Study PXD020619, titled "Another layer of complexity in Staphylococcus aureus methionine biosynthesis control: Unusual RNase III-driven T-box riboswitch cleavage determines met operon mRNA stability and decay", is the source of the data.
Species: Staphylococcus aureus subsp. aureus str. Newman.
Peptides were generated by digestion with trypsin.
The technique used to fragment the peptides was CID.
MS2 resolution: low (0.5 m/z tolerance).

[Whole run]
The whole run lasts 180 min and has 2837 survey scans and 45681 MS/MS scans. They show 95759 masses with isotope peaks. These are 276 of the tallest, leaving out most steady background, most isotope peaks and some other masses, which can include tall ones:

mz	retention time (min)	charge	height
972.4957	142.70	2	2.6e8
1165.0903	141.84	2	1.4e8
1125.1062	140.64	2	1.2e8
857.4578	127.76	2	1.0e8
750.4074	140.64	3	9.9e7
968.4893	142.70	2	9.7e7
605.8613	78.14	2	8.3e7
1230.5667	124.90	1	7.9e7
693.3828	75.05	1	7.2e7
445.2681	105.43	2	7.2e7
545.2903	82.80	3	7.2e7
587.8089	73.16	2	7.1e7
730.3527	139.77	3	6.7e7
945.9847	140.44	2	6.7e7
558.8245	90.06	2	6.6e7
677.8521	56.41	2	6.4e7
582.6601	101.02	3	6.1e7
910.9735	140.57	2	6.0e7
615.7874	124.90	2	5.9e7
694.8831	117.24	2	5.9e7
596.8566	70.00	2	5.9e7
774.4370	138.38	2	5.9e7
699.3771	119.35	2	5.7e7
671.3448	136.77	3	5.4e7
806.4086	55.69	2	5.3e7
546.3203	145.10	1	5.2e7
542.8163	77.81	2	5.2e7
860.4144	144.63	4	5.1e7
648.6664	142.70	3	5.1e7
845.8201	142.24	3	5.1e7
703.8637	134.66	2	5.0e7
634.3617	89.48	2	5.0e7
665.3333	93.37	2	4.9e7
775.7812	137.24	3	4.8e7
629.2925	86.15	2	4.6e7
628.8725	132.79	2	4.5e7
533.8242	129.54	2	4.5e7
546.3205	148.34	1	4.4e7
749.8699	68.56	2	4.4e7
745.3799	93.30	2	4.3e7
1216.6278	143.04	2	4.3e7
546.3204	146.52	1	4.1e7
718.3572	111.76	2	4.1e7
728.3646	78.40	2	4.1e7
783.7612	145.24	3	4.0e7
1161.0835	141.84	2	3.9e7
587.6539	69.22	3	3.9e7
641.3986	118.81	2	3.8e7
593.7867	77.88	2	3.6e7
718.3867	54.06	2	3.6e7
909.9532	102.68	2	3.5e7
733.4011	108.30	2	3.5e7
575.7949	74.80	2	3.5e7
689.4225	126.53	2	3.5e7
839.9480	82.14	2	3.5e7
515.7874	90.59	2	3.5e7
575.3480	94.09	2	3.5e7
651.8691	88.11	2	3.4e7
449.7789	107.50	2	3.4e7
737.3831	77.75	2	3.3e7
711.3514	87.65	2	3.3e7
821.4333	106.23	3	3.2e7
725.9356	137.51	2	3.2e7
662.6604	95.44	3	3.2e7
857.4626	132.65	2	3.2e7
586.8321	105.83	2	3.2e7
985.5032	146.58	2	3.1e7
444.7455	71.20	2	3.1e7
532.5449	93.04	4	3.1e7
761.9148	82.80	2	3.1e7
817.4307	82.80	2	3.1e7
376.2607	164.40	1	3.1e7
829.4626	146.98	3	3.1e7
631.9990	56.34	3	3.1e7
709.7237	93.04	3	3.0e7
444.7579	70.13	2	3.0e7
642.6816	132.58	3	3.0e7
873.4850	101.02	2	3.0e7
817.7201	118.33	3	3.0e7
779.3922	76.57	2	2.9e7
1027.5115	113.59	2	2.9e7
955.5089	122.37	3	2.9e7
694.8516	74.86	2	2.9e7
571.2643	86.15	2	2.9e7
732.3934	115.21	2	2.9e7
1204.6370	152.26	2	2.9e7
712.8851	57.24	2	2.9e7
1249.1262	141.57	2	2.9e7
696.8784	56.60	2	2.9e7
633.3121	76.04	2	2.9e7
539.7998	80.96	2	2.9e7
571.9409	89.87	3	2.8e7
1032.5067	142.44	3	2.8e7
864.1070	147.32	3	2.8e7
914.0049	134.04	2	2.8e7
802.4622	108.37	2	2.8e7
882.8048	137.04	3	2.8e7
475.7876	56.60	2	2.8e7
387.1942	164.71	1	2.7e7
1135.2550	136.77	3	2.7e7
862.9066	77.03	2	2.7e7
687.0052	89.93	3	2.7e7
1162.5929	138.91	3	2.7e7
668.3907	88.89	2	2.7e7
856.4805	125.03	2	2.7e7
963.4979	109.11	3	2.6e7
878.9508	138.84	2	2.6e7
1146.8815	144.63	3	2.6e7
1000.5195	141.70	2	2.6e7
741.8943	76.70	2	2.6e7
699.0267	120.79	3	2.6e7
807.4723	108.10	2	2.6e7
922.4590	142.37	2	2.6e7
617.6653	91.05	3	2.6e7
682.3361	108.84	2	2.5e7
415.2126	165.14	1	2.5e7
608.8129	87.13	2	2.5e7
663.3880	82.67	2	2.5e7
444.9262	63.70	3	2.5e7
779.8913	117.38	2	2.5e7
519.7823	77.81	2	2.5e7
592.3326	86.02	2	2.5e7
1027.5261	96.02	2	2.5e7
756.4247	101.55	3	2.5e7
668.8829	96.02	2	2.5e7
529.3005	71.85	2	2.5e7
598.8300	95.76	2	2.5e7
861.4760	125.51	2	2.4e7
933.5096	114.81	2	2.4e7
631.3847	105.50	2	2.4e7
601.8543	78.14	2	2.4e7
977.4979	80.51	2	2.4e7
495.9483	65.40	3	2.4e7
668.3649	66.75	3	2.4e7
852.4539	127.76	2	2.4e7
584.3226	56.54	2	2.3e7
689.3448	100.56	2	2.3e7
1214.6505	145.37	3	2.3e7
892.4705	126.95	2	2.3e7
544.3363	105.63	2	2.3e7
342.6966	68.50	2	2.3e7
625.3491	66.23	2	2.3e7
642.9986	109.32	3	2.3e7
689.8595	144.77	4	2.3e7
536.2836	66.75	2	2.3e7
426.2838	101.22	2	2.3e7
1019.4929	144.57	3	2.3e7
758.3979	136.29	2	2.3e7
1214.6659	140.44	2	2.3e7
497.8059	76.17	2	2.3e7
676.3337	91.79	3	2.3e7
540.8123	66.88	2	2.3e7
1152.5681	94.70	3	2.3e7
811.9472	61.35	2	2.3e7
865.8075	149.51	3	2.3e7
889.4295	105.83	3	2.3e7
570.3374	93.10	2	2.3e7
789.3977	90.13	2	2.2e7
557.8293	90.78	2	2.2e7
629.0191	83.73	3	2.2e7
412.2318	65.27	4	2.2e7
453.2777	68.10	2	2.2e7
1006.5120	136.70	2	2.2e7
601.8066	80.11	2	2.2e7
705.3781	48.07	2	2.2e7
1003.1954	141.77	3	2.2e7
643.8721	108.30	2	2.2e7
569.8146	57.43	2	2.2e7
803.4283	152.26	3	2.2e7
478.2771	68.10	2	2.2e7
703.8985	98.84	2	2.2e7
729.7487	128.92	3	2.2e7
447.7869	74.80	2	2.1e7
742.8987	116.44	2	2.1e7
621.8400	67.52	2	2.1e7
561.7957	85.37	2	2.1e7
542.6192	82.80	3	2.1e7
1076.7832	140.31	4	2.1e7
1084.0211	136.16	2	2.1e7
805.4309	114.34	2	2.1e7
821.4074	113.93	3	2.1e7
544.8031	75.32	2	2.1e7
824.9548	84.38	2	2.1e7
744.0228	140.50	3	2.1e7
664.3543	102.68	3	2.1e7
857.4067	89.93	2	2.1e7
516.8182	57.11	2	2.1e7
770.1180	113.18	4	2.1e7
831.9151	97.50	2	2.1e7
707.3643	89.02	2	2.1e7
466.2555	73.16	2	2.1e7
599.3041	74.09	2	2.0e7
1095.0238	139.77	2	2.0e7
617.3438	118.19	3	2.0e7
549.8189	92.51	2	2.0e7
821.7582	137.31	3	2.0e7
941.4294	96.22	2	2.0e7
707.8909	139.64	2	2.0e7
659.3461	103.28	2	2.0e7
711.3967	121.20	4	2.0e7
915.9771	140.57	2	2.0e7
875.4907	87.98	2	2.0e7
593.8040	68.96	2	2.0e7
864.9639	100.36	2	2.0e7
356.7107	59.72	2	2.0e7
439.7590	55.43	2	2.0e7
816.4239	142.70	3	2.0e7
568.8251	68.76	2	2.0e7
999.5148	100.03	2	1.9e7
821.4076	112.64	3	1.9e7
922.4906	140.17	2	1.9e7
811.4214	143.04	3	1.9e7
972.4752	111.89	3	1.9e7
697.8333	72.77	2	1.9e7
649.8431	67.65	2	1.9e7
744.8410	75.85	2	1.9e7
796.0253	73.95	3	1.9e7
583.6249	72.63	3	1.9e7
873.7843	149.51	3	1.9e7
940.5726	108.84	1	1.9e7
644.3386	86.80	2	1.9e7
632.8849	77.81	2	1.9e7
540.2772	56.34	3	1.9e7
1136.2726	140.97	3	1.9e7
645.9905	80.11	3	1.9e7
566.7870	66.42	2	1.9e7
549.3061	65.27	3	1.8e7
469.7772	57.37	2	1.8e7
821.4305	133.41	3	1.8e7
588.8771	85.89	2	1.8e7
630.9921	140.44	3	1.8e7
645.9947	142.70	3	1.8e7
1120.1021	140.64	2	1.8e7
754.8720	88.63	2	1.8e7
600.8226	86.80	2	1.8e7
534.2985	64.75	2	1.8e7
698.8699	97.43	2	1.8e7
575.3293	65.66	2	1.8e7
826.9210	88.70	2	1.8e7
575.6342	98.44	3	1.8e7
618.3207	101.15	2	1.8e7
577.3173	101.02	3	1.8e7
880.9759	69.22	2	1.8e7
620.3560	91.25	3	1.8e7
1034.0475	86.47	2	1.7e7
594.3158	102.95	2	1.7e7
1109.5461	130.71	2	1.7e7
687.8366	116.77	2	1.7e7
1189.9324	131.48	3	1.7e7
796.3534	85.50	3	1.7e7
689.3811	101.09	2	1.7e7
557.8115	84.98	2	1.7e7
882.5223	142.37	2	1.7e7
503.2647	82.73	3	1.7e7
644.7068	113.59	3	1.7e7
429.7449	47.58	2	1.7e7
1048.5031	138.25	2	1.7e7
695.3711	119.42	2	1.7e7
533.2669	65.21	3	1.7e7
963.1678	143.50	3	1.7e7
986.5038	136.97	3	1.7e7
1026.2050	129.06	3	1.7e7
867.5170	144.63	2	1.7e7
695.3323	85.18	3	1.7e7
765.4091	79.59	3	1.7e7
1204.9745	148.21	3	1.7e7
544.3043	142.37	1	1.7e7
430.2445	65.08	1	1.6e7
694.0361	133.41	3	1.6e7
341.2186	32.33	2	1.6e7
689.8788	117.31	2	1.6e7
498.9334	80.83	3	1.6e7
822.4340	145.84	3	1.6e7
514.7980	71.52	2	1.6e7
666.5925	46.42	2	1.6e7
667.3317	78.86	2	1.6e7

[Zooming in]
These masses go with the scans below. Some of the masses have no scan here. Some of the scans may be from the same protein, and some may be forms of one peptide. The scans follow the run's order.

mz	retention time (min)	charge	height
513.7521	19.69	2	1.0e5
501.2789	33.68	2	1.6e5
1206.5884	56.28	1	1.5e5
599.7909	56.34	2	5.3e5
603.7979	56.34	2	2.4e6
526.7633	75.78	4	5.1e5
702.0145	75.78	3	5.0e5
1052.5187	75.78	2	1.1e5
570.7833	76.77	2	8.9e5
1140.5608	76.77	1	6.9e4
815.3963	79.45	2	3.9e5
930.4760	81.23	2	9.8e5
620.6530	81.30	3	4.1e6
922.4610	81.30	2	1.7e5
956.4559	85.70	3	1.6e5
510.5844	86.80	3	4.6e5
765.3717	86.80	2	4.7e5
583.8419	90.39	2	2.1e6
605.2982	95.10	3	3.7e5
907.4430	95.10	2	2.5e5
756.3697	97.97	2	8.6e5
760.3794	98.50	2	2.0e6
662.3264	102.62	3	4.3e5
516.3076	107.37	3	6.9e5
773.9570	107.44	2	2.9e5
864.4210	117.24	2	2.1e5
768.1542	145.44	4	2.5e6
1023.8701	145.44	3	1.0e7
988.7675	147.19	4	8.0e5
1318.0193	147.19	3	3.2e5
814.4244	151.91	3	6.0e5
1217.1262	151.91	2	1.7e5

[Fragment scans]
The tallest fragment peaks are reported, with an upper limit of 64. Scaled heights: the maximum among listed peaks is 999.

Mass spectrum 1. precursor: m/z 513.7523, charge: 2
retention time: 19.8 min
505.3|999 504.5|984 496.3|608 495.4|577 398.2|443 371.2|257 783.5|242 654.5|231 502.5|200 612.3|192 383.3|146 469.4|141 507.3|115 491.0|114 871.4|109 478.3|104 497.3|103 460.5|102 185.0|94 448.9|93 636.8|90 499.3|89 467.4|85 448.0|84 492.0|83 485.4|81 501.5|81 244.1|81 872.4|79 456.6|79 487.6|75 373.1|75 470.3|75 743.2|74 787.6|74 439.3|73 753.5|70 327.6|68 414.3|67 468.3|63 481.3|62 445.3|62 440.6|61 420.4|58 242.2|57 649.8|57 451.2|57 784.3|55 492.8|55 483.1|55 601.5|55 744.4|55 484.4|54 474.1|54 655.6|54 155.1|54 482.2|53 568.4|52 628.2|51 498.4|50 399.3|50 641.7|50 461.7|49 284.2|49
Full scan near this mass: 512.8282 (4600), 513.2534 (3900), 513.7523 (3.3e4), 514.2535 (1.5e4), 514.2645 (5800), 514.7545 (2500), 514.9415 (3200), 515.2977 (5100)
Shortlist:
- NEEFK(+8.01)GER(+10.01)	0.99
Protein: 2,3-bisphosphoglycerate-independent phosphoglycerate mutase (gpmI, P64269)
Fragment matches:
- 185.0: y1
- 371.2: y3
- 507.3: y4
- 654.5: y5
- 783.5: y6
- 244.1: b2
- 373.1: b3
- 504.5: p-H2O++
- 655.6: y5 iso1
- 784.3: y6 iso1

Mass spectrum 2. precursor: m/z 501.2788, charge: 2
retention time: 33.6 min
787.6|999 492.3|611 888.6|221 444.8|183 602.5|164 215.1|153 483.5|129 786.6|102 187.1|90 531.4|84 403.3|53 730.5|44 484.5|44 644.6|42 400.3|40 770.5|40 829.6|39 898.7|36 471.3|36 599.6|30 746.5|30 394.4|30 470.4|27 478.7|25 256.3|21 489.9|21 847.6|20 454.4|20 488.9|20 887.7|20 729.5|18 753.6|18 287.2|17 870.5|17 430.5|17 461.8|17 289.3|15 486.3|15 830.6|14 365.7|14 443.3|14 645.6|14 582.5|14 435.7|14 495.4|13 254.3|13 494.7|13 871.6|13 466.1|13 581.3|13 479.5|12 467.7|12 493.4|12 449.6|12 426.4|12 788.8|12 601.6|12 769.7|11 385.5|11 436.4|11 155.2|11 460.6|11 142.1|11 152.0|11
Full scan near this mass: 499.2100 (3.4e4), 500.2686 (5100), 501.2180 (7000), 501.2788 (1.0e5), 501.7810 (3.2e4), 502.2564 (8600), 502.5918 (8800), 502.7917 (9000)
Shortlist:
- ITGQAQFTK(+8.01)	0.99
Protein: Uncharacterized protein (NWMN_0272, A0A0H3K6Q0)
Fragment matches:
- 256.3: y2
- 403.3: y3
- 531.4: y4
- 602.5: y5
- 730.5: y6
- 787.6: y7
- 394.4: y7++
- 888.6: y8
- 444.8: y8++
- 215.1: b2
- 400.3: b4
- 471.3: b5
- 599.6: b6
- 746.5: b7
- 847.6: b8
- 770.5: y7-NH3
- 454.4: b5-NH3
- 829.6: b8-H2O
- 187.1: a2
- 492.3: p-H2O++
- 830.6: b8-H2O iso1

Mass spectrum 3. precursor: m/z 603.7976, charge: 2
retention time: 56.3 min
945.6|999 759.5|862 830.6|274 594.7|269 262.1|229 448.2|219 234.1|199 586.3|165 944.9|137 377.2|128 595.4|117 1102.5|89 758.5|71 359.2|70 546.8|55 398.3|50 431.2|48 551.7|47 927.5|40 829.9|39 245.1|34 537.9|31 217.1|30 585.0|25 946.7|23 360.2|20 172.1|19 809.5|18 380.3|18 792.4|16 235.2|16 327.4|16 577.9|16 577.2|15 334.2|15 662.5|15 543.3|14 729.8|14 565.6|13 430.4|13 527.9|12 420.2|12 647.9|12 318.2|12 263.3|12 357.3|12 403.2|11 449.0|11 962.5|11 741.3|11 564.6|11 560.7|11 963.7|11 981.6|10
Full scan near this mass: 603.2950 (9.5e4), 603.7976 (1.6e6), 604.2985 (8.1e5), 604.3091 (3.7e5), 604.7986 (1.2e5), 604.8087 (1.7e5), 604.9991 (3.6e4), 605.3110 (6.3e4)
Shortlist:
- NFDAPTYATAK(+8.01)	0.99
Protein: 2,3-bisphosphoglycerate-independent phosphoglycerate mutase (gpmI, P64269)
Fragment matches:
- 398.3: y4
- 759.5: y7
- 830.6: y8
- 945.6: y9
- 546.8: y10++
- 262.1: b2
- 377.2: b3
- 448.2: b4
- 927.5: y9-H2O
- 537.9: y10-H2O++
- 245.1: b2-NH3
- 359.2: b3-H2O
- 431.2: b4-NH3
- 234.1: a2
- 594.7: p-H2O++
- 449.0: b4 iso1
- 946.7: y9 iso1

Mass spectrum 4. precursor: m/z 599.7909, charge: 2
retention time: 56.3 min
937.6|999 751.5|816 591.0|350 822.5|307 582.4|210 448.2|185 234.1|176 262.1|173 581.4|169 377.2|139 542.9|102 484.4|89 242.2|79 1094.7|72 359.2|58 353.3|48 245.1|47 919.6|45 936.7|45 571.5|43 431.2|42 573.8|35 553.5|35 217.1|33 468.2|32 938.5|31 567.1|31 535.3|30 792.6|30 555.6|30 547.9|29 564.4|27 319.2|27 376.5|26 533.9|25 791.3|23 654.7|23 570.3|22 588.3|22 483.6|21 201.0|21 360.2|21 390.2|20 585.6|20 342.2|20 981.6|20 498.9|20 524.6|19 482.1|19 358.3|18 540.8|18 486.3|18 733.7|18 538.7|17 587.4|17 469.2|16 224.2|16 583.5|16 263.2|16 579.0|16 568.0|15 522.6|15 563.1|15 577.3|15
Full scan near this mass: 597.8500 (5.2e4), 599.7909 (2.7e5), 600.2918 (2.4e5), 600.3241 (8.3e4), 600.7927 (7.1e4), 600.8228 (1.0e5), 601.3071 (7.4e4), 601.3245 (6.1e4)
Compared with scan 3, the neutral mass is about 8.01 Da lighter. The peaks in common include that scan's b2, b3 and b4. Moved by the same mass, divided by the ion's charge: that scan's y4 to 390.2, y7 to 751.5, y8 to 822.5, y9 to 937.6, y10++ to 542.9.
Shortlist:
- NFDAPTYATAK	0.99
Protein: 2,3-bisphosphoglycerate-independent phosphoglycerate mutase (gpmI, P64269)
Fragment matches:
- 319.2: y3
- 390.2: y4
- 553.5: y5
- 751.5: y7
- 822.5: y8
- 937.6: y9
- 542.9: y10++
- 262.1: b2
- 377.2: b3
- 448.2: b4
- 535.3: y5-H2O
- 919.6: y9-H2O
- 245.1: b2-NH3
- 359.2: b3-H2O
- 431.2: b4-NH3
- 234.1: a2
- 591.0: p-H2O++
- 938.5: y9 iso1

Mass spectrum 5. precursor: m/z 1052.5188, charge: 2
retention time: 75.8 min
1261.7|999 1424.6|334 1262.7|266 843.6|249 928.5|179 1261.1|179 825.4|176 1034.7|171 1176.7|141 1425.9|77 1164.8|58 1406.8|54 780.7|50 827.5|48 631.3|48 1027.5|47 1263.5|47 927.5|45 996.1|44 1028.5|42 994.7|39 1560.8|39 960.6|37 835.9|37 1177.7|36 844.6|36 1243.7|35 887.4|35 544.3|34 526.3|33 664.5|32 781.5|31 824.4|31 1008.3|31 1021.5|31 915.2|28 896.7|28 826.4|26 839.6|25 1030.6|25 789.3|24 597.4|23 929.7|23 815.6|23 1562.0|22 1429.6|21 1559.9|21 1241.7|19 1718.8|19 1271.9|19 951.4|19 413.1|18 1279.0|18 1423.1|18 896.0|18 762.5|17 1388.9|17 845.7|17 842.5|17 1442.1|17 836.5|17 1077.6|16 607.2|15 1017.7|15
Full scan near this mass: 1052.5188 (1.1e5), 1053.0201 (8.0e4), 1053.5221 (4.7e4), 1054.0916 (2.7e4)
Shortlist:
- IAETEK(+8.01)YPHVTYFMSGGR(+10.01)	0.99
Protein: 2,3-bisphosphoglycerate-independent phosphoglycerate mutase (gpmI, P64269)
Fragment matches:
- 664.5: y6
- 827.5: y7
- 928.5: y8
- 1027.5: y9
- 1164.8: y10
- 1261.7: y11
- 1424.6: y12
- 1560.8: y13
- 996.1: y17++
- 544.3: b5
- 843.6: b7
- 1077.6: b9
- 1176.7: b10
- 1718.8: b14
- 1243.7: y11-H2O
- 1406.8: y12-H2O
- 526.3: b5-H2O
- 825.4: b7-H2O
- 815.6: a7
- 1559.9: a13
- 844.6: b7 iso1
- 929.7: y8 iso1
- 1177.7: b10 iso1
- 1262.7: y11 iso1
- 1562.0: y13 iso1

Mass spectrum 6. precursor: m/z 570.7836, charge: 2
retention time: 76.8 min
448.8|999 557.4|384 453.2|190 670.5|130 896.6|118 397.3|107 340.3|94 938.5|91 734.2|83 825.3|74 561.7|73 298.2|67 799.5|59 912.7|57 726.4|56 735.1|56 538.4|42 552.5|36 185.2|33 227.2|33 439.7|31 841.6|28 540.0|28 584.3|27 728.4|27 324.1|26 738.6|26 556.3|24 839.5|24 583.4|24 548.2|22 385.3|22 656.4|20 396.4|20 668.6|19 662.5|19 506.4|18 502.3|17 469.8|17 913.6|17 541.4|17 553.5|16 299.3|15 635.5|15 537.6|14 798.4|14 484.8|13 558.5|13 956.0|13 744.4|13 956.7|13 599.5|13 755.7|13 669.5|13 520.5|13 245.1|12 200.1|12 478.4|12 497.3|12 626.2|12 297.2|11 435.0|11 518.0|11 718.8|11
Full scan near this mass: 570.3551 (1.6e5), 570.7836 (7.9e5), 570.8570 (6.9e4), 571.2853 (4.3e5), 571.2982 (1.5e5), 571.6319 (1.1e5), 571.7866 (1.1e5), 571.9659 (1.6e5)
Shortlist:
- EDPELC(+57.02)VLR(+10.01)	0.99
Protein: Pyridoxamine 5'-phosphate oxidase N-terminal domain-containing protein (NWMN_2282, A0A0H3KET0)
Fragment matches:
- 185.2: y1
- 298.2: y2
- 397.3: y3
- 557.4: y4
- 670.5: y5
- 799.5: y6
- 896.6: y7
- 448.8: y7++
- 584.3: b5
- 227.2: b2-H2O
- 324.1: b3-H2O
- 453.2: b4-H2O
- 726.4: b6-H2O
- 825.3: b7-H2O
- 938.5: b8-H2O
- 556.3: a5
- 558.5: y4 iso1

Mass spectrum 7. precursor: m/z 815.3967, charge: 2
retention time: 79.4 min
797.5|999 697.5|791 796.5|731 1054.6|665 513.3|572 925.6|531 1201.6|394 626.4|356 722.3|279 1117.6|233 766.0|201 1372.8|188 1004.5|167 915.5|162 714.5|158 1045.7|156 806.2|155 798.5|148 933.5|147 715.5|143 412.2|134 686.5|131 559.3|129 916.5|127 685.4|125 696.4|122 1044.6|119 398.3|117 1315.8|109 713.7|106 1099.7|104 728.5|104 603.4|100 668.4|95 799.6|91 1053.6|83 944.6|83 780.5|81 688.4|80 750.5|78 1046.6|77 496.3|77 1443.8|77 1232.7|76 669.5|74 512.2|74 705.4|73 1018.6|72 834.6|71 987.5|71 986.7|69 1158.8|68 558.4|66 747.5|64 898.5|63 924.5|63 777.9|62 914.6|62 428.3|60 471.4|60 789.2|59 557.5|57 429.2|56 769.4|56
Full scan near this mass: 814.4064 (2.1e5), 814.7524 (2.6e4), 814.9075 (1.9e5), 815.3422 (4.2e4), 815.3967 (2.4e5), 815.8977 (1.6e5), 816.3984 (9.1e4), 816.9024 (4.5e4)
Shortlist:
- VSAGNFEEVAIDNEK(+8.01)	0.99
Protein: Phage repressor (NWMN_1812, A0A0H3K9C9)
Fragment matches:
- 398.3: y3
- 513.3: y4
- 626.4: y5
- 697.5: y6
- 796.5: y7
- 925.6: y8
- 1054.6: y9
- 1201.6: y10
- 1315.8: y11
- 1372.8: y12
- 1443.8: y13
- 766.0: y14++
- 705.4: b7
- 834.6: b8
- 933.5: b9
- 1004.5: b10
- 1117.6: b11
- 1232.7: b12
- 496.3: y4-NH3
- 412.2: b5-NH3
- 558.4: b6-H2O
- 559.3: b6-NH3
- 688.4: b7-NH3
- 915.5: b9-H2O
- 987.5: b10-NH3
- 1099.7: b11-H2O

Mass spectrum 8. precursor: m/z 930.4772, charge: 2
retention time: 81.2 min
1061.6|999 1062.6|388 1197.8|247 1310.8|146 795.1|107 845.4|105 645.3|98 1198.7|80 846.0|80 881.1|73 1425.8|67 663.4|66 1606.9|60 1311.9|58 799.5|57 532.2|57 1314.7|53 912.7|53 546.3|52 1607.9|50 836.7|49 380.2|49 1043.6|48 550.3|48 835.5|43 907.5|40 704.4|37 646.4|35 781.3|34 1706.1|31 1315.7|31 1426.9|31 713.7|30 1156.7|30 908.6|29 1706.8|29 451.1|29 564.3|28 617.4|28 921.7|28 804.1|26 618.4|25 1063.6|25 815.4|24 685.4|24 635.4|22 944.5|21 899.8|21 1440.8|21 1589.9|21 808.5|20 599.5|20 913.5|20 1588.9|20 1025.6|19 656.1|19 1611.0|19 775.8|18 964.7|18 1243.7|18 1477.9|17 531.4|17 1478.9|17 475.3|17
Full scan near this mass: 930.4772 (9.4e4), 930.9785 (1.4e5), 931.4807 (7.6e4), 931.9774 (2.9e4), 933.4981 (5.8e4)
Shortlist:
- VATYDLK(+8.01)PEMSAYEVK(+8.01)	0.99
Protein: 2,3-bisphosphoglycerate-independent phosphoglycerate mutase (gpmI, P64269)
Fragment matches:
- 546.3: y4
- 617.4: y5
- 704.4: y6
- 835.5: y7
- 1061.6: y9
- 1197.8: y10
- 1310.8: y11
- 1425.8: y12
- 795.1: y13++
- 845.4: y14++
- 881.1: y15++
- 550.3: b5
- 663.4: b6
- 799.5: b7
- 1025.6: b9
- 1156.7: b10
- 1243.7: b11
- 1314.7: b12
- 1606.9: b14
- 1043.6: y9-H2O
- 532.2: b5-H2O
- 645.3: b6-H2O
- 635.4: a6
- 921.7: p-H2O++
- 1062.6: y9 iso1
- 1198.7: y10 iso1
- 1311.9: y11 iso1
- 1315.7: b12 iso1
- 1426.9: y12 iso1
- 1607.9: b14 iso1

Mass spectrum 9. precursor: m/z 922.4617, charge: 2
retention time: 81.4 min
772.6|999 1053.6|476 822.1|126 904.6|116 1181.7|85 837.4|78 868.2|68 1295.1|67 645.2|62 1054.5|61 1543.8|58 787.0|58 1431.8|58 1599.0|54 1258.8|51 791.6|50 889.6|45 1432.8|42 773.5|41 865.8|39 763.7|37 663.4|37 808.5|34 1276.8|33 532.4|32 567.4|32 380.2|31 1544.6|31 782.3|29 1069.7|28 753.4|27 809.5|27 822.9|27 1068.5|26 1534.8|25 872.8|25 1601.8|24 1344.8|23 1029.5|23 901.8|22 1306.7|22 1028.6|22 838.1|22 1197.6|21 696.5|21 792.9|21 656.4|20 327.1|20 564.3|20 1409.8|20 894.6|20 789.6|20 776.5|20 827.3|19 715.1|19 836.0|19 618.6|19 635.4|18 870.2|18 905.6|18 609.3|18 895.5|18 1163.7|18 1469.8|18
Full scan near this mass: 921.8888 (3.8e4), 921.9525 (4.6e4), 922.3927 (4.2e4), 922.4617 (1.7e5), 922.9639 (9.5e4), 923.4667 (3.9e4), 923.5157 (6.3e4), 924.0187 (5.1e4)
Relative to scan 8, this peptide measures about 16.03 Da lighter. The peaks in common include scan 8's b6. Shifted by that mass, divided by the ion's charge: scan 8's y10 to 1181.7, y12 to 1409.8, y13++ to 787.0.
Shortlist:
- VATYDLKPEMSAYEVK	0.99
Protein: 2,3-bisphosphoglycerate-independent phosphoglycerate mutase (gpmI, P64269)
Fragment matches:
- 696.5: y6
- 1053.6: y9
- 1181.7: y10
- 1409.8: y12
- 787.0: y13++
- 663.4: b6
- 791.6: b7
- 1306.7: b12
- 1469.8: b13
- 1599.0: b14
- 1163.7: y10-H2O
- 1276.8: y11-H2O
- 532.4: b5-H2O
- 763.7: a7
- 1054.5: y9 iso1

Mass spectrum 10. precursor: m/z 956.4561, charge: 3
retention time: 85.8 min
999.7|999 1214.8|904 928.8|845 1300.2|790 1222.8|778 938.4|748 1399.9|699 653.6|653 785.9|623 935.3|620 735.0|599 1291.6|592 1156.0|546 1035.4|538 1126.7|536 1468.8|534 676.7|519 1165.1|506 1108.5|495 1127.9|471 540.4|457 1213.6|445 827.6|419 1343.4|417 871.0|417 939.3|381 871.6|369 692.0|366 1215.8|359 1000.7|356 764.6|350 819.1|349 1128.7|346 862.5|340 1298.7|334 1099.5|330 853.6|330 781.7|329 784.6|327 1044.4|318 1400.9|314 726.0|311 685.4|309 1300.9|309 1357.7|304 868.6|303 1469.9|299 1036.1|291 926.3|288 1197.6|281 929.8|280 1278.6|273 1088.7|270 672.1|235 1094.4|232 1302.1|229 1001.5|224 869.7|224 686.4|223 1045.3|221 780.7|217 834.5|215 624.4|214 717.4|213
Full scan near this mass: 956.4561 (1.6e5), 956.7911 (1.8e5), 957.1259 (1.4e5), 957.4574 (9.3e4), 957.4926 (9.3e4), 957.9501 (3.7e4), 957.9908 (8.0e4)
Shortlist:
- GSNDTLNR(+10.01)EEGDAVGQSQAFQLDGVNK(+8.01)	0.99
Protein: von Willebrand factor, type A (NWMN_1321, A0A0H3K8L3)
Fragment matches:
- 540.4: y5
- 653.6: y6
- 781.7: y7
- 928.8: y8
- 999.7: y9
- 1214.8: y11
- 672.1: y12++
- 1399.9: y13
- 1197.6: y22++
- 868.6: b8
- 1126.7: b10
- 1298.7: b12
- 685.4: b13++
- 1468.8: b14
- 735.0: b14++
- 827.6: b16++
- 935.3: b18++
- 1044.4: b20++
- 1300.2: b25++
- 926.3: b18-H2O++
- 929.8: y8 iso1
- 1215.8: y11 iso1
- 1400.9: y13 iso1
- 1469.9: b14 iso1

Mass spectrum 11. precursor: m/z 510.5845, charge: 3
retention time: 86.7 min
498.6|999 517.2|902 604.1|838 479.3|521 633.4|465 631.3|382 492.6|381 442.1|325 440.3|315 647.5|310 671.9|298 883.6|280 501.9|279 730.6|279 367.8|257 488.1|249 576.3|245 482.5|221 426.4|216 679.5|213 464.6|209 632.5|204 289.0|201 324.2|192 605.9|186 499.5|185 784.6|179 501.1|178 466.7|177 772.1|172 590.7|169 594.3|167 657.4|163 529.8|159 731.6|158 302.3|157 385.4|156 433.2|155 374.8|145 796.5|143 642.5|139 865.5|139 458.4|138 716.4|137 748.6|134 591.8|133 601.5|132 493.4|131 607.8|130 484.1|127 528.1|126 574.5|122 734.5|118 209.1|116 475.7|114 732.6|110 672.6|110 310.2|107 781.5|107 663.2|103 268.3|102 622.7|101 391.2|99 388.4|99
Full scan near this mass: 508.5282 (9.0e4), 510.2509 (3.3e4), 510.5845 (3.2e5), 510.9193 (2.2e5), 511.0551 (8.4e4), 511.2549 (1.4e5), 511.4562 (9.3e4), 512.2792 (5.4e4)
Shortlist:
- LHLDPASYSDEFK(+8.01)	0.98
Protein: Phage repressor (NWMN_1812, A0A0H3K9C9)
Fragment matches:
- 302.3: y2
- 633.4: y5
- 796.5: y6
- 442.1: y7++
- 479.3: b4
- 576.3: b5
- 647.5: b6
- 324.2: b6++
- 734.5: b7
- 367.8: b7++
- 492.6: b9++
- 716.4: b7-H2O
- 440.3: b8-H2O++

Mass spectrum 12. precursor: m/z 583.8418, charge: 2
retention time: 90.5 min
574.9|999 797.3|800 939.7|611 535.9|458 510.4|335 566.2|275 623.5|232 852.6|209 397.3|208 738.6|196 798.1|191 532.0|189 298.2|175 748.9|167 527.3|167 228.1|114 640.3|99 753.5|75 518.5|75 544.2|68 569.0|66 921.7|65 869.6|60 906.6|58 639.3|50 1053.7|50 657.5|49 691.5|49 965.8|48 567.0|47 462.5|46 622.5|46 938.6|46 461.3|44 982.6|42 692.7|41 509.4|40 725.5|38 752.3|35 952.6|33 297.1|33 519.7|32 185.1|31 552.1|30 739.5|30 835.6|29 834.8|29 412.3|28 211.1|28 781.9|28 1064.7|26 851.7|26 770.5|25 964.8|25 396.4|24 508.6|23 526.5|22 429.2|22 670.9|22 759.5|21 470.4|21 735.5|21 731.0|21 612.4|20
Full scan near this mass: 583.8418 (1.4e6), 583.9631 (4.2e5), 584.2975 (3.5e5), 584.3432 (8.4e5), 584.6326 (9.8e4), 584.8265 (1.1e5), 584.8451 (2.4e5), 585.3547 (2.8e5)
Shortlist:
- LNSNDILVLR(+10.01)	0.99
Protein: Phage repressor (NWMN_1812, A0A0H3K9C9)
Fragment matches:
- 185.1: y1
- 397.3: y3
- 510.4: y4
- 623.5: y5
- 738.6: y6
- 852.6: y7
- 939.7: y8
- 470.4: y8++
- 1053.7: y9
- 228.1: b2
- 429.2: b4
- 544.2: b5
- 770.5: b7
- 869.6: b8
- 982.6: b9
- 835.6: y7-NH3
- 211.1: b2-NH3
- 297.1: b3-H2O
- 412.3: b4-NH3
- 527.3: b5-NH3
- 639.3: b6-H2O
- 640.3: b6-NH3
- 753.5: b7-NH3
- 298.2: b3-NH3 or y2
- 574.9: p-H2O++
- 739.5: y6 iso1

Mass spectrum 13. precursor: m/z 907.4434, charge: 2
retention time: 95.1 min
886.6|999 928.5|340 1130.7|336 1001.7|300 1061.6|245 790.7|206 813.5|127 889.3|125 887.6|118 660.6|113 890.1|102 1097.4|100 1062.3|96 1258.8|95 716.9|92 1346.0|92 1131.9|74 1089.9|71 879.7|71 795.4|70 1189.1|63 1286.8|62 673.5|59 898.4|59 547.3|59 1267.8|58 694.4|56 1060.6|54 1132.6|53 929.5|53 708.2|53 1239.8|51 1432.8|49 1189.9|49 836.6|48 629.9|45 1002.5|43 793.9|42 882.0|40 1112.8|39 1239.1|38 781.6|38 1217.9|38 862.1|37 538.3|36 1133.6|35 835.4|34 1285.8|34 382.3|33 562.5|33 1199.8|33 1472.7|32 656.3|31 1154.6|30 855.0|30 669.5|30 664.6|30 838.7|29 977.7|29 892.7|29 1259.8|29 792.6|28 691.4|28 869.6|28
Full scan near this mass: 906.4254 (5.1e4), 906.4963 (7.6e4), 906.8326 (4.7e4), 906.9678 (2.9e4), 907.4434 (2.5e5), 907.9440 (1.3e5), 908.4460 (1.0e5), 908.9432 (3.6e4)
Shortlist:
- SFFSSKEDPELC(+57.02)VLR	0.99
Protein: Pyridoxamine 5'-phosphate oxidase N-terminal domain-containing protein (NWMN_2282, A0A0H3KET0)
Fragment matches:
- 547.3: y4
- 660.6: y5
- 886.6: y7
- 1001.7: y8
- 1130.7: y9
- 1258.8: y10
- 1346.0: y11
- 673.5: y11++
- 1432.8: y12
- 716.9: y12++
- 790.7: y13++
- 382.3: b3
- 813.5: b7
- 928.5: b8
- 1154.6: b10
- 1267.8: b11
- 869.6: y7-NH3
- 538.3: b5-H2O
- 795.4: b7-H2O
- 887.6: y7 iso1
- 929.5: b8 iso1
- 1002.5: y8 iso1
- 1259.8: y10 iso1

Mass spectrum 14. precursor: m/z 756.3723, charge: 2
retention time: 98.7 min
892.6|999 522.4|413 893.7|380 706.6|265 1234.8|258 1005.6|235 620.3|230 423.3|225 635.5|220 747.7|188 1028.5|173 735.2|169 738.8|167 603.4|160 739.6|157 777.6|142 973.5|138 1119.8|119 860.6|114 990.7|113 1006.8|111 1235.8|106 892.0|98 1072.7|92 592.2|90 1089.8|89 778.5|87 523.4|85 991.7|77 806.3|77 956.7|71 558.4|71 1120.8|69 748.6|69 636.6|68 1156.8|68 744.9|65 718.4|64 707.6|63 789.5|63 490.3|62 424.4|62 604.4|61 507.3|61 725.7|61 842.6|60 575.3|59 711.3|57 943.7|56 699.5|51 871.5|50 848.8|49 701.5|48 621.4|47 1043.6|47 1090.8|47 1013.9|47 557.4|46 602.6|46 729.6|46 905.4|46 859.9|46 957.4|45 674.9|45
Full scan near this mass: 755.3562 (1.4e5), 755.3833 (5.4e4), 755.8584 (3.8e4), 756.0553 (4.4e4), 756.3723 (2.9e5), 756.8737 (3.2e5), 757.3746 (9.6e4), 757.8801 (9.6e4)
Shortlist:
- YNDNIDAAIVFEK	0.99
Protein: 2,3-bisphosphoglycerate-independent phosphoglycerate mutase (gpmI, P64269)
Fragment matches:
- 423.3: y3
- 522.4: y4
- 635.5: y5
- 706.6: y6
- 777.6: y7
- 892.6: y8
- 1005.6: y9
- 1119.8: y10
- 1234.8: y11
- 674.9: y12++
- 507.3: b4
- 620.3: b5
- 806.3: b7
- 490.3: b4-NH3
- 603.4: b5-NH3
- 718.4: b6-NH3
- 789.5: b7-NH3
- 973.5: b9-NH3
- 1072.7: b10-NH3
- 747.7: p-H2O++
- 424.4: y3 iso1
- 523.4: y4 iso1
- 604.4: b5-NH3 iso1
- 621.4: b5 iso1
- 636.6: y5 iso1
- 707.6: y6 iso1
- 778.5: y7 iso1
- 893.7: y8 iso1
- 1006.8: y9 iso1
- 1120.8: y10 iso1
- 1235.8: y11 iso1

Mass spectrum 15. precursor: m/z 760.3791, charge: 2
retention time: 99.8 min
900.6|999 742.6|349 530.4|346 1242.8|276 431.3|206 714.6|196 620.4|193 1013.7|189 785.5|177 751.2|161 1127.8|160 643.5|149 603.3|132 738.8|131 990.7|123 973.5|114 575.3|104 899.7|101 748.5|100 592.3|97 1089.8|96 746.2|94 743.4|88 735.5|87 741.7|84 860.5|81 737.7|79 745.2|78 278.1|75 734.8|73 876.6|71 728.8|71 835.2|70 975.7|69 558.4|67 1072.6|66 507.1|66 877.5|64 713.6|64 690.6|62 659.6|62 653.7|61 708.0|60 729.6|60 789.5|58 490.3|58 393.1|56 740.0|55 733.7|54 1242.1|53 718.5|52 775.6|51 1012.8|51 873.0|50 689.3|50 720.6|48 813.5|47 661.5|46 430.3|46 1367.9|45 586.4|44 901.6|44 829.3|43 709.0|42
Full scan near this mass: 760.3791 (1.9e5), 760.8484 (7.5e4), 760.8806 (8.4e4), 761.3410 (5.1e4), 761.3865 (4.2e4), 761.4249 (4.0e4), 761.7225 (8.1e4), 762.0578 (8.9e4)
Compared with scan 14, this peptide measures about 8.01 Da heavier. Recurring here: that scan's b5. Shifted by that mass: scan 14's y3 to 431.3, y4 to 530.4, y5 to 643.5, y6 to 714.6, y7 to 785.5.
Shortlist:
- YNDNIDAAIVFEK(+8.01)	0.99
Protein: 2,3-bisphosphoglycerate-independent phosphoglycerate mutase (gpmI, P64269)
Fragment matches:
- 431.3: y3
- 530.4: y4
- 643.5: y5
- 714.6: y6
- 785.5: y7
- 900.6: y8
- 1013.7: y9
- 1127.8: y10
- 1242.8: y11
- 278.1: b2
- 620.4: b5
- 735.5: b6
- 877.5: b8
- 990.7: b9
- 1089.8: b10
- 490.3: b4-NH3
- 603.3: b5-NH3
- 789.5: b7-NH3
- 860.5: b8-NH3
- 973.5: b9-NH3
- 1072.6: b10-NH3
- 901.6: y8 iso1

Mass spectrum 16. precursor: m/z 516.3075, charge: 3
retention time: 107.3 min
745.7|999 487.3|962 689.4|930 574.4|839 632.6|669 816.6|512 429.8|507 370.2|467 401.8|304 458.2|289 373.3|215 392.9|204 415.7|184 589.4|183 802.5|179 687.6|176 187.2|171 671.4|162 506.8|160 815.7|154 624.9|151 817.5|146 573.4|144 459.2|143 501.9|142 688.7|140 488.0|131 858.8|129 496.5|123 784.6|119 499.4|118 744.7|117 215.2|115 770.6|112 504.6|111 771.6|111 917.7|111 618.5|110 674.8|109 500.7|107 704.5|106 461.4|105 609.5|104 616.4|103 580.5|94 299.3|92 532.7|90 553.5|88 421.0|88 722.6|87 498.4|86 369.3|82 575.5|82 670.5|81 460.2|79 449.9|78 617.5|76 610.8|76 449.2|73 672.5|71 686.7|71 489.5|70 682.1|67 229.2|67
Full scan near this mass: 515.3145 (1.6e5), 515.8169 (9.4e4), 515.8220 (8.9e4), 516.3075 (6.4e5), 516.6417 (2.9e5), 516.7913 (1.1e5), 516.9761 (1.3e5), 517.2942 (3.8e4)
Shortlist:
- K(+8.01)PTALIILDGFANR(+10.01)	0.99
Protein: 2,3-bisphosphoglycerate-independent phosphoglycerate mutase (gpmI, P64269)
Fragment matches:
- 299.3: y2
- 370.2: y3
- 574.4: y5
- 689.4: y6
- 802.5: y7
- 401.8: y7++
- 632.6: b6
- 745.7: b7
- 373.3: b7++
- 429.8: b8++
- 487.3: b9++
- 589.4: b11++
- 624.9: b12++
- 682.1: b13++
- 671.4: y6-H2O
- 421.0: b8-H2O++
- 580.5: b11-H2O++
- 575.5: y5 iso1
- 672.5: y6-H2O iso1

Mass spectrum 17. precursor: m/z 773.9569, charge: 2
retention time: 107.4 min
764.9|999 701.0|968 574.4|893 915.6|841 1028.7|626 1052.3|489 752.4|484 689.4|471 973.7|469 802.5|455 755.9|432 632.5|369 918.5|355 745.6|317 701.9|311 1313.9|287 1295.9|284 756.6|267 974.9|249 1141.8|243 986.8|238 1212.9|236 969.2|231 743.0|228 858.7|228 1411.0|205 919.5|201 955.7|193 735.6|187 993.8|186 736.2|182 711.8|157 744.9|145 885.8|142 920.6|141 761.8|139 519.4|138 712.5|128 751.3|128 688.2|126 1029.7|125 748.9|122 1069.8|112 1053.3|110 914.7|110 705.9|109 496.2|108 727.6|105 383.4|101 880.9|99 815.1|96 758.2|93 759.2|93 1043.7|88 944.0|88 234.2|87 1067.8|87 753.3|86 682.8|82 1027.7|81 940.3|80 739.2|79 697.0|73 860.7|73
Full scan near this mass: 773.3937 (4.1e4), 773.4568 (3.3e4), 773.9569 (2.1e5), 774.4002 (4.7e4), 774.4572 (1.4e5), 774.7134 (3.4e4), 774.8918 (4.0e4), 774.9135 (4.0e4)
Same neutral mass as scan 16, in a different charge state and at about the same time. Recurring here: that scan's b6, b7, y5, y6 and y7.
Shortlist:
- K(+8.01)PTALIILDGFANR(+10.01)	0.99
Protein: 2,3-bisphosphoglycerate-independent phosphoglycerate mutase (gpmI, P64269)
Fragment matches:
- 574.4: y5
- 689.4: y6
- 802.5: y7
- 915.6: y8
- 1028.7: y9
- 1141.8: y10
- 1212.9: y11
- 1313.9: y12
- 1411.0: y13
- 234.2: b2
- 519.4: b5
- 632.5: b6
- 745.6: b7
- 858.7: b8
- 973.7: b9
- 1295.9: y12-H2O
- 697.0: y13-H2O++
- 727.6: b7-H2O
- 955.7: b9-H2O
- 764.9: p-H2O++
- 1029.7: y9 iso1

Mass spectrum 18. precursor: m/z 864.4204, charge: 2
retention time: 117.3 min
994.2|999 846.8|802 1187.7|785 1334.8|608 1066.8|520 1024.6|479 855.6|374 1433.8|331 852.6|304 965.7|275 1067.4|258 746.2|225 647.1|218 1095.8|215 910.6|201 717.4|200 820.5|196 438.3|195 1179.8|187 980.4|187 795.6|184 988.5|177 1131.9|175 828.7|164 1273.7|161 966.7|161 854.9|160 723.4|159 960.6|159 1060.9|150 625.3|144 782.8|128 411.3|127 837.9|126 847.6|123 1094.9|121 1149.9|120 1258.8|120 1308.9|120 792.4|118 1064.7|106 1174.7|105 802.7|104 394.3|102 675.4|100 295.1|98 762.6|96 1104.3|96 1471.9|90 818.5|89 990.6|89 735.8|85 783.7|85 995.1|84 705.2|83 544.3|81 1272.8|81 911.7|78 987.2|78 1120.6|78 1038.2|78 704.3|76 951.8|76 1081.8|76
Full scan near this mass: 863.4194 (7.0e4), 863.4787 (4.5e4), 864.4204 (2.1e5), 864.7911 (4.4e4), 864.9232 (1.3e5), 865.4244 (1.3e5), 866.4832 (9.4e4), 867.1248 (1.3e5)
Shortlist:
- YMVFYNDGLTLYTK	0.99
Protein: Pyridoxamine 5'-phosphate oxidase N-terminal domain-containing protein (NWMN_2282, A0A0H3KET0)
Fragment matches:
- 411.3: y3
- 795.6: y7
- 910.6: y8
- 1024.6: y9
- 1187.7: y10
- 1334.8: y11
- 1433.8: y12
- 717.4: y12++
- 295.1: b2
- 394.3: b3
- 704.3: b5
- 818.5: b6
- 990.6: b8
- 855.6: p-H2O++
- 911.7: y8 iso1

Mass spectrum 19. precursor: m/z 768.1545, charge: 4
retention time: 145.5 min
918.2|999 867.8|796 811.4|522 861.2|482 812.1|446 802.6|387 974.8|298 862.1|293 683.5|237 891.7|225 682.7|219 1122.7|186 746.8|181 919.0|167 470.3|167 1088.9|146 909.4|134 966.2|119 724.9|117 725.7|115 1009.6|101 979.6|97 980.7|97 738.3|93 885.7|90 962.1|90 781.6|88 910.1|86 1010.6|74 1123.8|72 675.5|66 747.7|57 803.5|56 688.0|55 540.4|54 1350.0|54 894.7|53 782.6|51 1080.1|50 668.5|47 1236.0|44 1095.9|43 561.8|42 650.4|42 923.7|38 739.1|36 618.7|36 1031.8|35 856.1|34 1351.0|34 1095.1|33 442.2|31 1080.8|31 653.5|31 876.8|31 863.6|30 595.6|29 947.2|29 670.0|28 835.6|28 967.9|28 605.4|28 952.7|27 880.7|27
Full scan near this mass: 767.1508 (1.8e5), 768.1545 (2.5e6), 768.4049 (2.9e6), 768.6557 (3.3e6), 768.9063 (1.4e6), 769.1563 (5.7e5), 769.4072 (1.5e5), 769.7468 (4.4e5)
Shortlist:
- LGDLAPTLLDLLNVEQPEDMTGESLIK(+8.01)H	0.90
Protein: 2,3-bisphosphoglycerate-independent phosphoglycerate mutase (gpmI, P64269)
Fragment matches:
- 605.4: y5
- 811.4: y14++
- 861.2: y15++
- 918.2: y16++
- 974.8: y17++
- 1088.9: y19++
- 867.8: y23+++
- 470.3: b5
- 668.5: b7
- 781.6: b8
- 894.7: b9
- 1009.6: b10
- 1122.7: b11
- 1350.0: b13
- 724.9: b14++
- 802.6: y14-H2O++
- 782.6: b8 iso1
- 1010.6: b10 iso1
- 1123.8: b11 iso1
- 1351.0: b13 iso1

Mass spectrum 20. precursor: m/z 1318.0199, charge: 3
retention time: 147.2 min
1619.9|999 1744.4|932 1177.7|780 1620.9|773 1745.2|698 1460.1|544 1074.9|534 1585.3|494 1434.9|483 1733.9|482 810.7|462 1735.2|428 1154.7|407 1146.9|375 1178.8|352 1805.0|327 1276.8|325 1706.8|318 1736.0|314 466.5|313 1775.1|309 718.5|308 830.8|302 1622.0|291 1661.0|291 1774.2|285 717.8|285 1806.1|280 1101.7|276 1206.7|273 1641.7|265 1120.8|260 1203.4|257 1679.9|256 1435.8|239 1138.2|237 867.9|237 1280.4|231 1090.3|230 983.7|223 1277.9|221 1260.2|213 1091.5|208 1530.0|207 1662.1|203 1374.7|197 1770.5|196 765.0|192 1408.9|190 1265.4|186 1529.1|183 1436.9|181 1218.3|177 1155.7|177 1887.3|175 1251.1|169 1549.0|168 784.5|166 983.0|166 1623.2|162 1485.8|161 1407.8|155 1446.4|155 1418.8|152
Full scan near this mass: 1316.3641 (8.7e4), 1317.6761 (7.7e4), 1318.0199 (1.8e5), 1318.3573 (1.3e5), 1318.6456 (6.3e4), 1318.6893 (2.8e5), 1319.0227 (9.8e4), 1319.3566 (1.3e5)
Shortlist:
- DALLEELNK(+8.01)GDLDLIILNFANPDMVGHSGMLEPTIK(+8.01)	0.99
Protein: 2,3-bisphosphoglycerate-independent phosphoglycerate mutase (gpmI, P64269)
Fragment matches:
- 466.5: y4
- 983.7: y9
- 1120.8: y10
- 1177.7: y11
- 1276.8: y12
- 1407.8: y13
- 1619.9: y15
- 810.7: y15++
- 1733.9: y16
- 1805.0: y17
- 1090.3: y20++
- 1146.9: y21++
- 765.0: y21+++
- 1203.4: y22++
- 1260.2: y23++
- 1460.1: y27++
- 1585.3: y29++
- 1641.7: y30++
- 1770.5: y32++
- 784.5: b7
- 1206.7: b11
- 1434.9: b13
- 1661.0: b15
- 1774.2: b16
- 1887.3: b17
- 1074.9: b19++
- 1529.1: b28++
- 1530.0: b14-H2O
- 1735.2: b32-H2O++
- 1178.8: y11 iso1
- 1277.9: y12 iso1
- 1435.8: b13 iso1
- 1620.9: y15 iso1
- 1662.1: b15 iso1
- 1775.1: b16 iso1
- 1806.1: y17 iso1

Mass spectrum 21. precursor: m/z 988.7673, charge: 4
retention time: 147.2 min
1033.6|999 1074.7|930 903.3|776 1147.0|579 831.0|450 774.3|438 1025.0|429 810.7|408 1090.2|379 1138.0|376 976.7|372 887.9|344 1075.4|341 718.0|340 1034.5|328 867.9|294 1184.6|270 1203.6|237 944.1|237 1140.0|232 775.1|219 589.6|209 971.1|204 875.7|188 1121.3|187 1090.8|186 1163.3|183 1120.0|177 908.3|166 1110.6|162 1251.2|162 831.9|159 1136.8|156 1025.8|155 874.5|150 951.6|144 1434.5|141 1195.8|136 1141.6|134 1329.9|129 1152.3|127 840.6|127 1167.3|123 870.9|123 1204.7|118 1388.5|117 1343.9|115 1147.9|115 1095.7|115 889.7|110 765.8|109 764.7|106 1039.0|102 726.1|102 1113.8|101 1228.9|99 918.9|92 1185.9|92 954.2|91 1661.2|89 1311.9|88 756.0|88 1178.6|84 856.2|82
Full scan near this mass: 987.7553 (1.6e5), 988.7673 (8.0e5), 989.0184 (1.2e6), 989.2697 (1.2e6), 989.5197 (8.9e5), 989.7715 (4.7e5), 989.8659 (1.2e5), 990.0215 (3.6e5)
The same neutral mass as scan 20, at another charge and at about the same time. Shared peaks include that scan's b19++, y15++, y20++, y21++ and y22++.
Shortlist:
- DALLEELNK(+8.01)GDLDLIILNFANPDMVGHSGMLEPTIK(+8.01)	0.90
Protein: 2,3-bisphosphoglycerate-independent phosphoglycerate mutase (gpmI, P64269)
Fragment matches:
- 589.6: y11++
- 810.7: y15++
- 903.3: y17++
- 976.7: y18++
- 1033.6: y19++
- 1090.2: y20++
- 1147.0: y21++
- 1203.6: y22++
- 718.0: b13++
- 774.3: b14++
- 831.0: b15++
- 887.9: b16++
- 944.1: b17++
- 1074.7: b19++
- 1110.6: b20++
- 1167.3: b21++
- 1388.5: b25++
- 1329.9: b24-H2O++
- 1178.6: a11

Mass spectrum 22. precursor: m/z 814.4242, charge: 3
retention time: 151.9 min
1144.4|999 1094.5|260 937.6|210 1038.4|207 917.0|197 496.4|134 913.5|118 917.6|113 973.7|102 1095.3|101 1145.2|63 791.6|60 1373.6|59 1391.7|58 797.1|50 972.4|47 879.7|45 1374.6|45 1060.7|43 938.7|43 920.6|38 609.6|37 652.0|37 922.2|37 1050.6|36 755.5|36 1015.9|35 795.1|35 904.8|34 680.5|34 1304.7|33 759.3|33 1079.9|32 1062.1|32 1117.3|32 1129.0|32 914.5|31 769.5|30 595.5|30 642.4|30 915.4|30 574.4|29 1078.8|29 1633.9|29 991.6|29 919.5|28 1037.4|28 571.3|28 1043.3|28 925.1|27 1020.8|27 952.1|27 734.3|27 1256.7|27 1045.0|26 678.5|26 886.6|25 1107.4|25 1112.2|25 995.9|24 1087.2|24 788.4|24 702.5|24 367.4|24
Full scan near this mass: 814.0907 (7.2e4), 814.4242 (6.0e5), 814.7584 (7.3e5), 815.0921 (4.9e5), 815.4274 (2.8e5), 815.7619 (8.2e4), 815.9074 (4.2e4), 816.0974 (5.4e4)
Shortlist:
- IAVNDELSAFEDSIEQAIELVK(+8.01)	0.99
Protein: Ribosomal RNA small subunit methyltransferase H (rsmH, A6QG79)
Fragment matches:
- 367.4: y3
- 496.4: y4
- 609.6: y5
- 680.5: y6
- 937.6: y8
- 642.4: b6
- 755.5: b7
- 913.5: b9
- 1060.7: b10
- 595.5: b11++
- 1304.7: b12
- 1391.7: b13
- 1633.9: b15
- 917.0: b17++
- 973.7: b18++
- 1038.4: b19++
- 1094.5: b20++
- 1144.4: b21++
- 920.6: y8-NH3
- 914.5: b9 iso1
- 938.7: y8 iso1

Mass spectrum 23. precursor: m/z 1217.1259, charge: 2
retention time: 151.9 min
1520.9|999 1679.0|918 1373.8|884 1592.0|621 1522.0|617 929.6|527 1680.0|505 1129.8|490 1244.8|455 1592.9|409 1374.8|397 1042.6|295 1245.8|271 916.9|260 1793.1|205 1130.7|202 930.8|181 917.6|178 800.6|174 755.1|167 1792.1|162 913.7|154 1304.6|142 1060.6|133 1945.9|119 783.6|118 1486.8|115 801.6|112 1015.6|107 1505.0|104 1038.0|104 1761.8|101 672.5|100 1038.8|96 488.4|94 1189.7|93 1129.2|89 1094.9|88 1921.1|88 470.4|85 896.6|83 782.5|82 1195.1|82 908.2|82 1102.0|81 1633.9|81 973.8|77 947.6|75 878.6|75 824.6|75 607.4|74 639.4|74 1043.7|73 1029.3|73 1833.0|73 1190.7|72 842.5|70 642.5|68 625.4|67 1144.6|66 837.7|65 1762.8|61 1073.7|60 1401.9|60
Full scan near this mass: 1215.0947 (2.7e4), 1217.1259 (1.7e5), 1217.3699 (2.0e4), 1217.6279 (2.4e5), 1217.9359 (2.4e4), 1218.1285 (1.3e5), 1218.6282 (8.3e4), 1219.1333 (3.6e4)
Compared with scan 22, this peptide measures about 8.01 Da lighter. Recurring here: that scan's b6, b9, b10, b12 and b15. Moved by the same mass: that scan's y4 to 488.4, y6 to 672.5, y8 to 929.6.
Shortlist:
- IAVNDELSAFEDSIEQAIELVK	0.99
Protein: Ribosomal RNA small subunit methyltransferase H (rsmH, A6QG79)
Fragment matches:
- 488.4: y4
- 672.5: y6
- 800.6: y7
- 929.6: y8
- 1129.8: y10
- 1244.8: y11
- 1373.8: y12
- 1520.9: y13
- 1592.0: y14
- 1679.0: y15
- 1792.1: y16
- 1921.1: y17
- 642.5: b6
- 842.5: b8
- 913.7: b9
- 1060.6: b10
- 1189.7: b11
- 1304.6: b12
- 1505.0: b14
- 1633.9: b15
- 1761.8: b16
- 1833.0: b17
- 1945.9: b18
- 470.4: y4-H2O
- 782.5: y7-H2O
- 783.6: y7-NH3
- 625.4: b6-NH3
- 824.6: b8-H2O
- 1486.8: b14-H2O
- 896.6: b9-NH3 or y16++
- 1042.6: b10-H2O or y9
- 801.6: y7 iso1
- 930.8: y8 iso1
- 1130.7: y10 iso1
- 1190.7: b11 iso1
- 1245.8: y11 iso1
- 1374.8: y12 iso1
- 1522.0: y13 iso1
- 1592.9: y14 iso1
- 1680.0: y15 iso1
- 1762.8: b16 iso1
- 1793.1: y16 iso1

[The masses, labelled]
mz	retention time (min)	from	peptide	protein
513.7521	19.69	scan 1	NEEFK(+8.01)GER(+10.01)	gpmI
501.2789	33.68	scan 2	ITGQAQFTK(+8.01)	Uncharacterized protein (A0A0H3K6Q0)
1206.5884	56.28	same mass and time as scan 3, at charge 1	NFDAPTYATAK(+8.01)	gpmI
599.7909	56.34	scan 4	NFDAPTYATAK	gpmI
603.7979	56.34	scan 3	NFDAPTYATAK(+8.01)	gpmI
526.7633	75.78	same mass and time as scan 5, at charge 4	IAETEK(+8.01)YPHVTYFMSGGR(+10.01)	gpmI
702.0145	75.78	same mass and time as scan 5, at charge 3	IAETEK(+8.01)YPHVTYFMSGGR(+10.01)	gpmI
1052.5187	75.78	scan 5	IAETEK(+8.01)YPHVTYFMSGGR(+10.01)	gpmI
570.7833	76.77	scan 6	EDPELC(+57.02)VLR(+10.01)	Pyridoxamine 5'-phosphate oxidase N-terminal domain-containing protein (A0A0H3KET0)
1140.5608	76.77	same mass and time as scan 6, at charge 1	EDPELC(+57.02)VLR(+10.01)	Pyridoxamine 5'-phosphate oxidase N-terminal domain-containing protein (A0A0H3KET0)
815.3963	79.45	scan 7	VSAGNFEEVAIDNEK(+8.01)	Phage repressor (A0A0H3K9C9)
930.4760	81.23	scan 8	VATYDLK(+8.01)PEMSAYEVK(+8.01)	gpmI
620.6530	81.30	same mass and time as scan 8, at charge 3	VATYDLK(+8.01)PEMSAYEVK(+8.01)	gpmI
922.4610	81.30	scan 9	VATYDLKPEMSAYEVK	gpmI
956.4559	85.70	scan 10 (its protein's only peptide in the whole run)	GSNDTLNR(+10.01)EEGDAVGQSQAFQLDGVNK(+8.01)	von Willebrand factor, type A (A0A0H3K8L3) (rests on one peptide)
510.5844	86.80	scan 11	LHLDPASYSDEFK(+8.01)	Phage repressor (A0A0H3K9C9)
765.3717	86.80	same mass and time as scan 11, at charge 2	LHLDPASYSDEFK(+8.01)	Phage repressor (A0A0H3K9C9)
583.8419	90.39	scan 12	LNSNDILVLR(+10.01)	Phage repressor (A0A0H3K9C9)
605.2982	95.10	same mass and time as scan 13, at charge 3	SFFSSKEDPELC(+57.02)VLR	Pyridoxamine 5'-phosphate oxidase N-terminal domain-containing protein (A0A0H3KET0)
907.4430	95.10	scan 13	SFFSSKEDPELC(+57.02)VLR	Pyridoxamine 5'-phosphate oxidase N-terminal domain-containing protein (A0A0H3KET0)
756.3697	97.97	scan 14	YNDNIDAAIVFEK	gpmI
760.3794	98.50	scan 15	YNDNIDAAIVFEK(+8.01)	gpmI
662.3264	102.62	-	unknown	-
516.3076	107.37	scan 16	K(+8.01)PTALIILDGFANR(+10.01)	gpmI
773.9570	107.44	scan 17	K(+8.01)PTALIILDGFANR(+10.01)	gpmI
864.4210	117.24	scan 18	YMVFYNDGLTLYTK	Pyridoxamine 5'-phosphate oxidase N-terminal domain-containing protein (A0A0H3KET0)
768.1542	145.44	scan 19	LGDLAPTLLDLLNVEQPEDMTGESLIK(+8.01)H	gpmI
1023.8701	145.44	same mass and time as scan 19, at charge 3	LGDLAPTLLDLLNVEQPEDMTGESLIK(+8.01)H	gpmI
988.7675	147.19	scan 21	DALLEELNK(+8.01)GDLDLIILNFANPDMVGHSGMLEPTIK(+8.01)	gpmI
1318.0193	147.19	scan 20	DALLEELNK(+8.01)GDLDLIILNFANPDMVGHSGMLEPTIK(+8.01)	gpmI
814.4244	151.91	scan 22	IAVNDELSAFEDSIEQAIELVK(+8.01)	rsmH
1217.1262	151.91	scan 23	IAVNDELSAFEDSIEQAIELVK	rsmH

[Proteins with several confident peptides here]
- Scans 1, 3, 4, 5, 8, 9, 14, 15, 16, 17, 19, 20 and 21: 8 peptides of 2,3-bisphosphoglycerate-independent phosphoglycerate mutase (gpmI, P64269). These scans cover residues 4-17, 207-217, 292-304, 325-350, 359-410 and 478-505 of its 505 residues.
- Scans 6, 13 and 18: 3 peptides of Pyridoxamine 5'-phosphate oxidase N-terminal domain-containing protein (NWMN_2282, A0A0H3KET0). These scans cover residues 34-47 and 104-118 of its 140 residues.
- Scans 7, 11 and 12: 3 peptides of Phage repressor (NWMN_1812, A0A0H3K9C9). These scans cover residues 85-99, 148-157 and 174-186 of its 212 residues.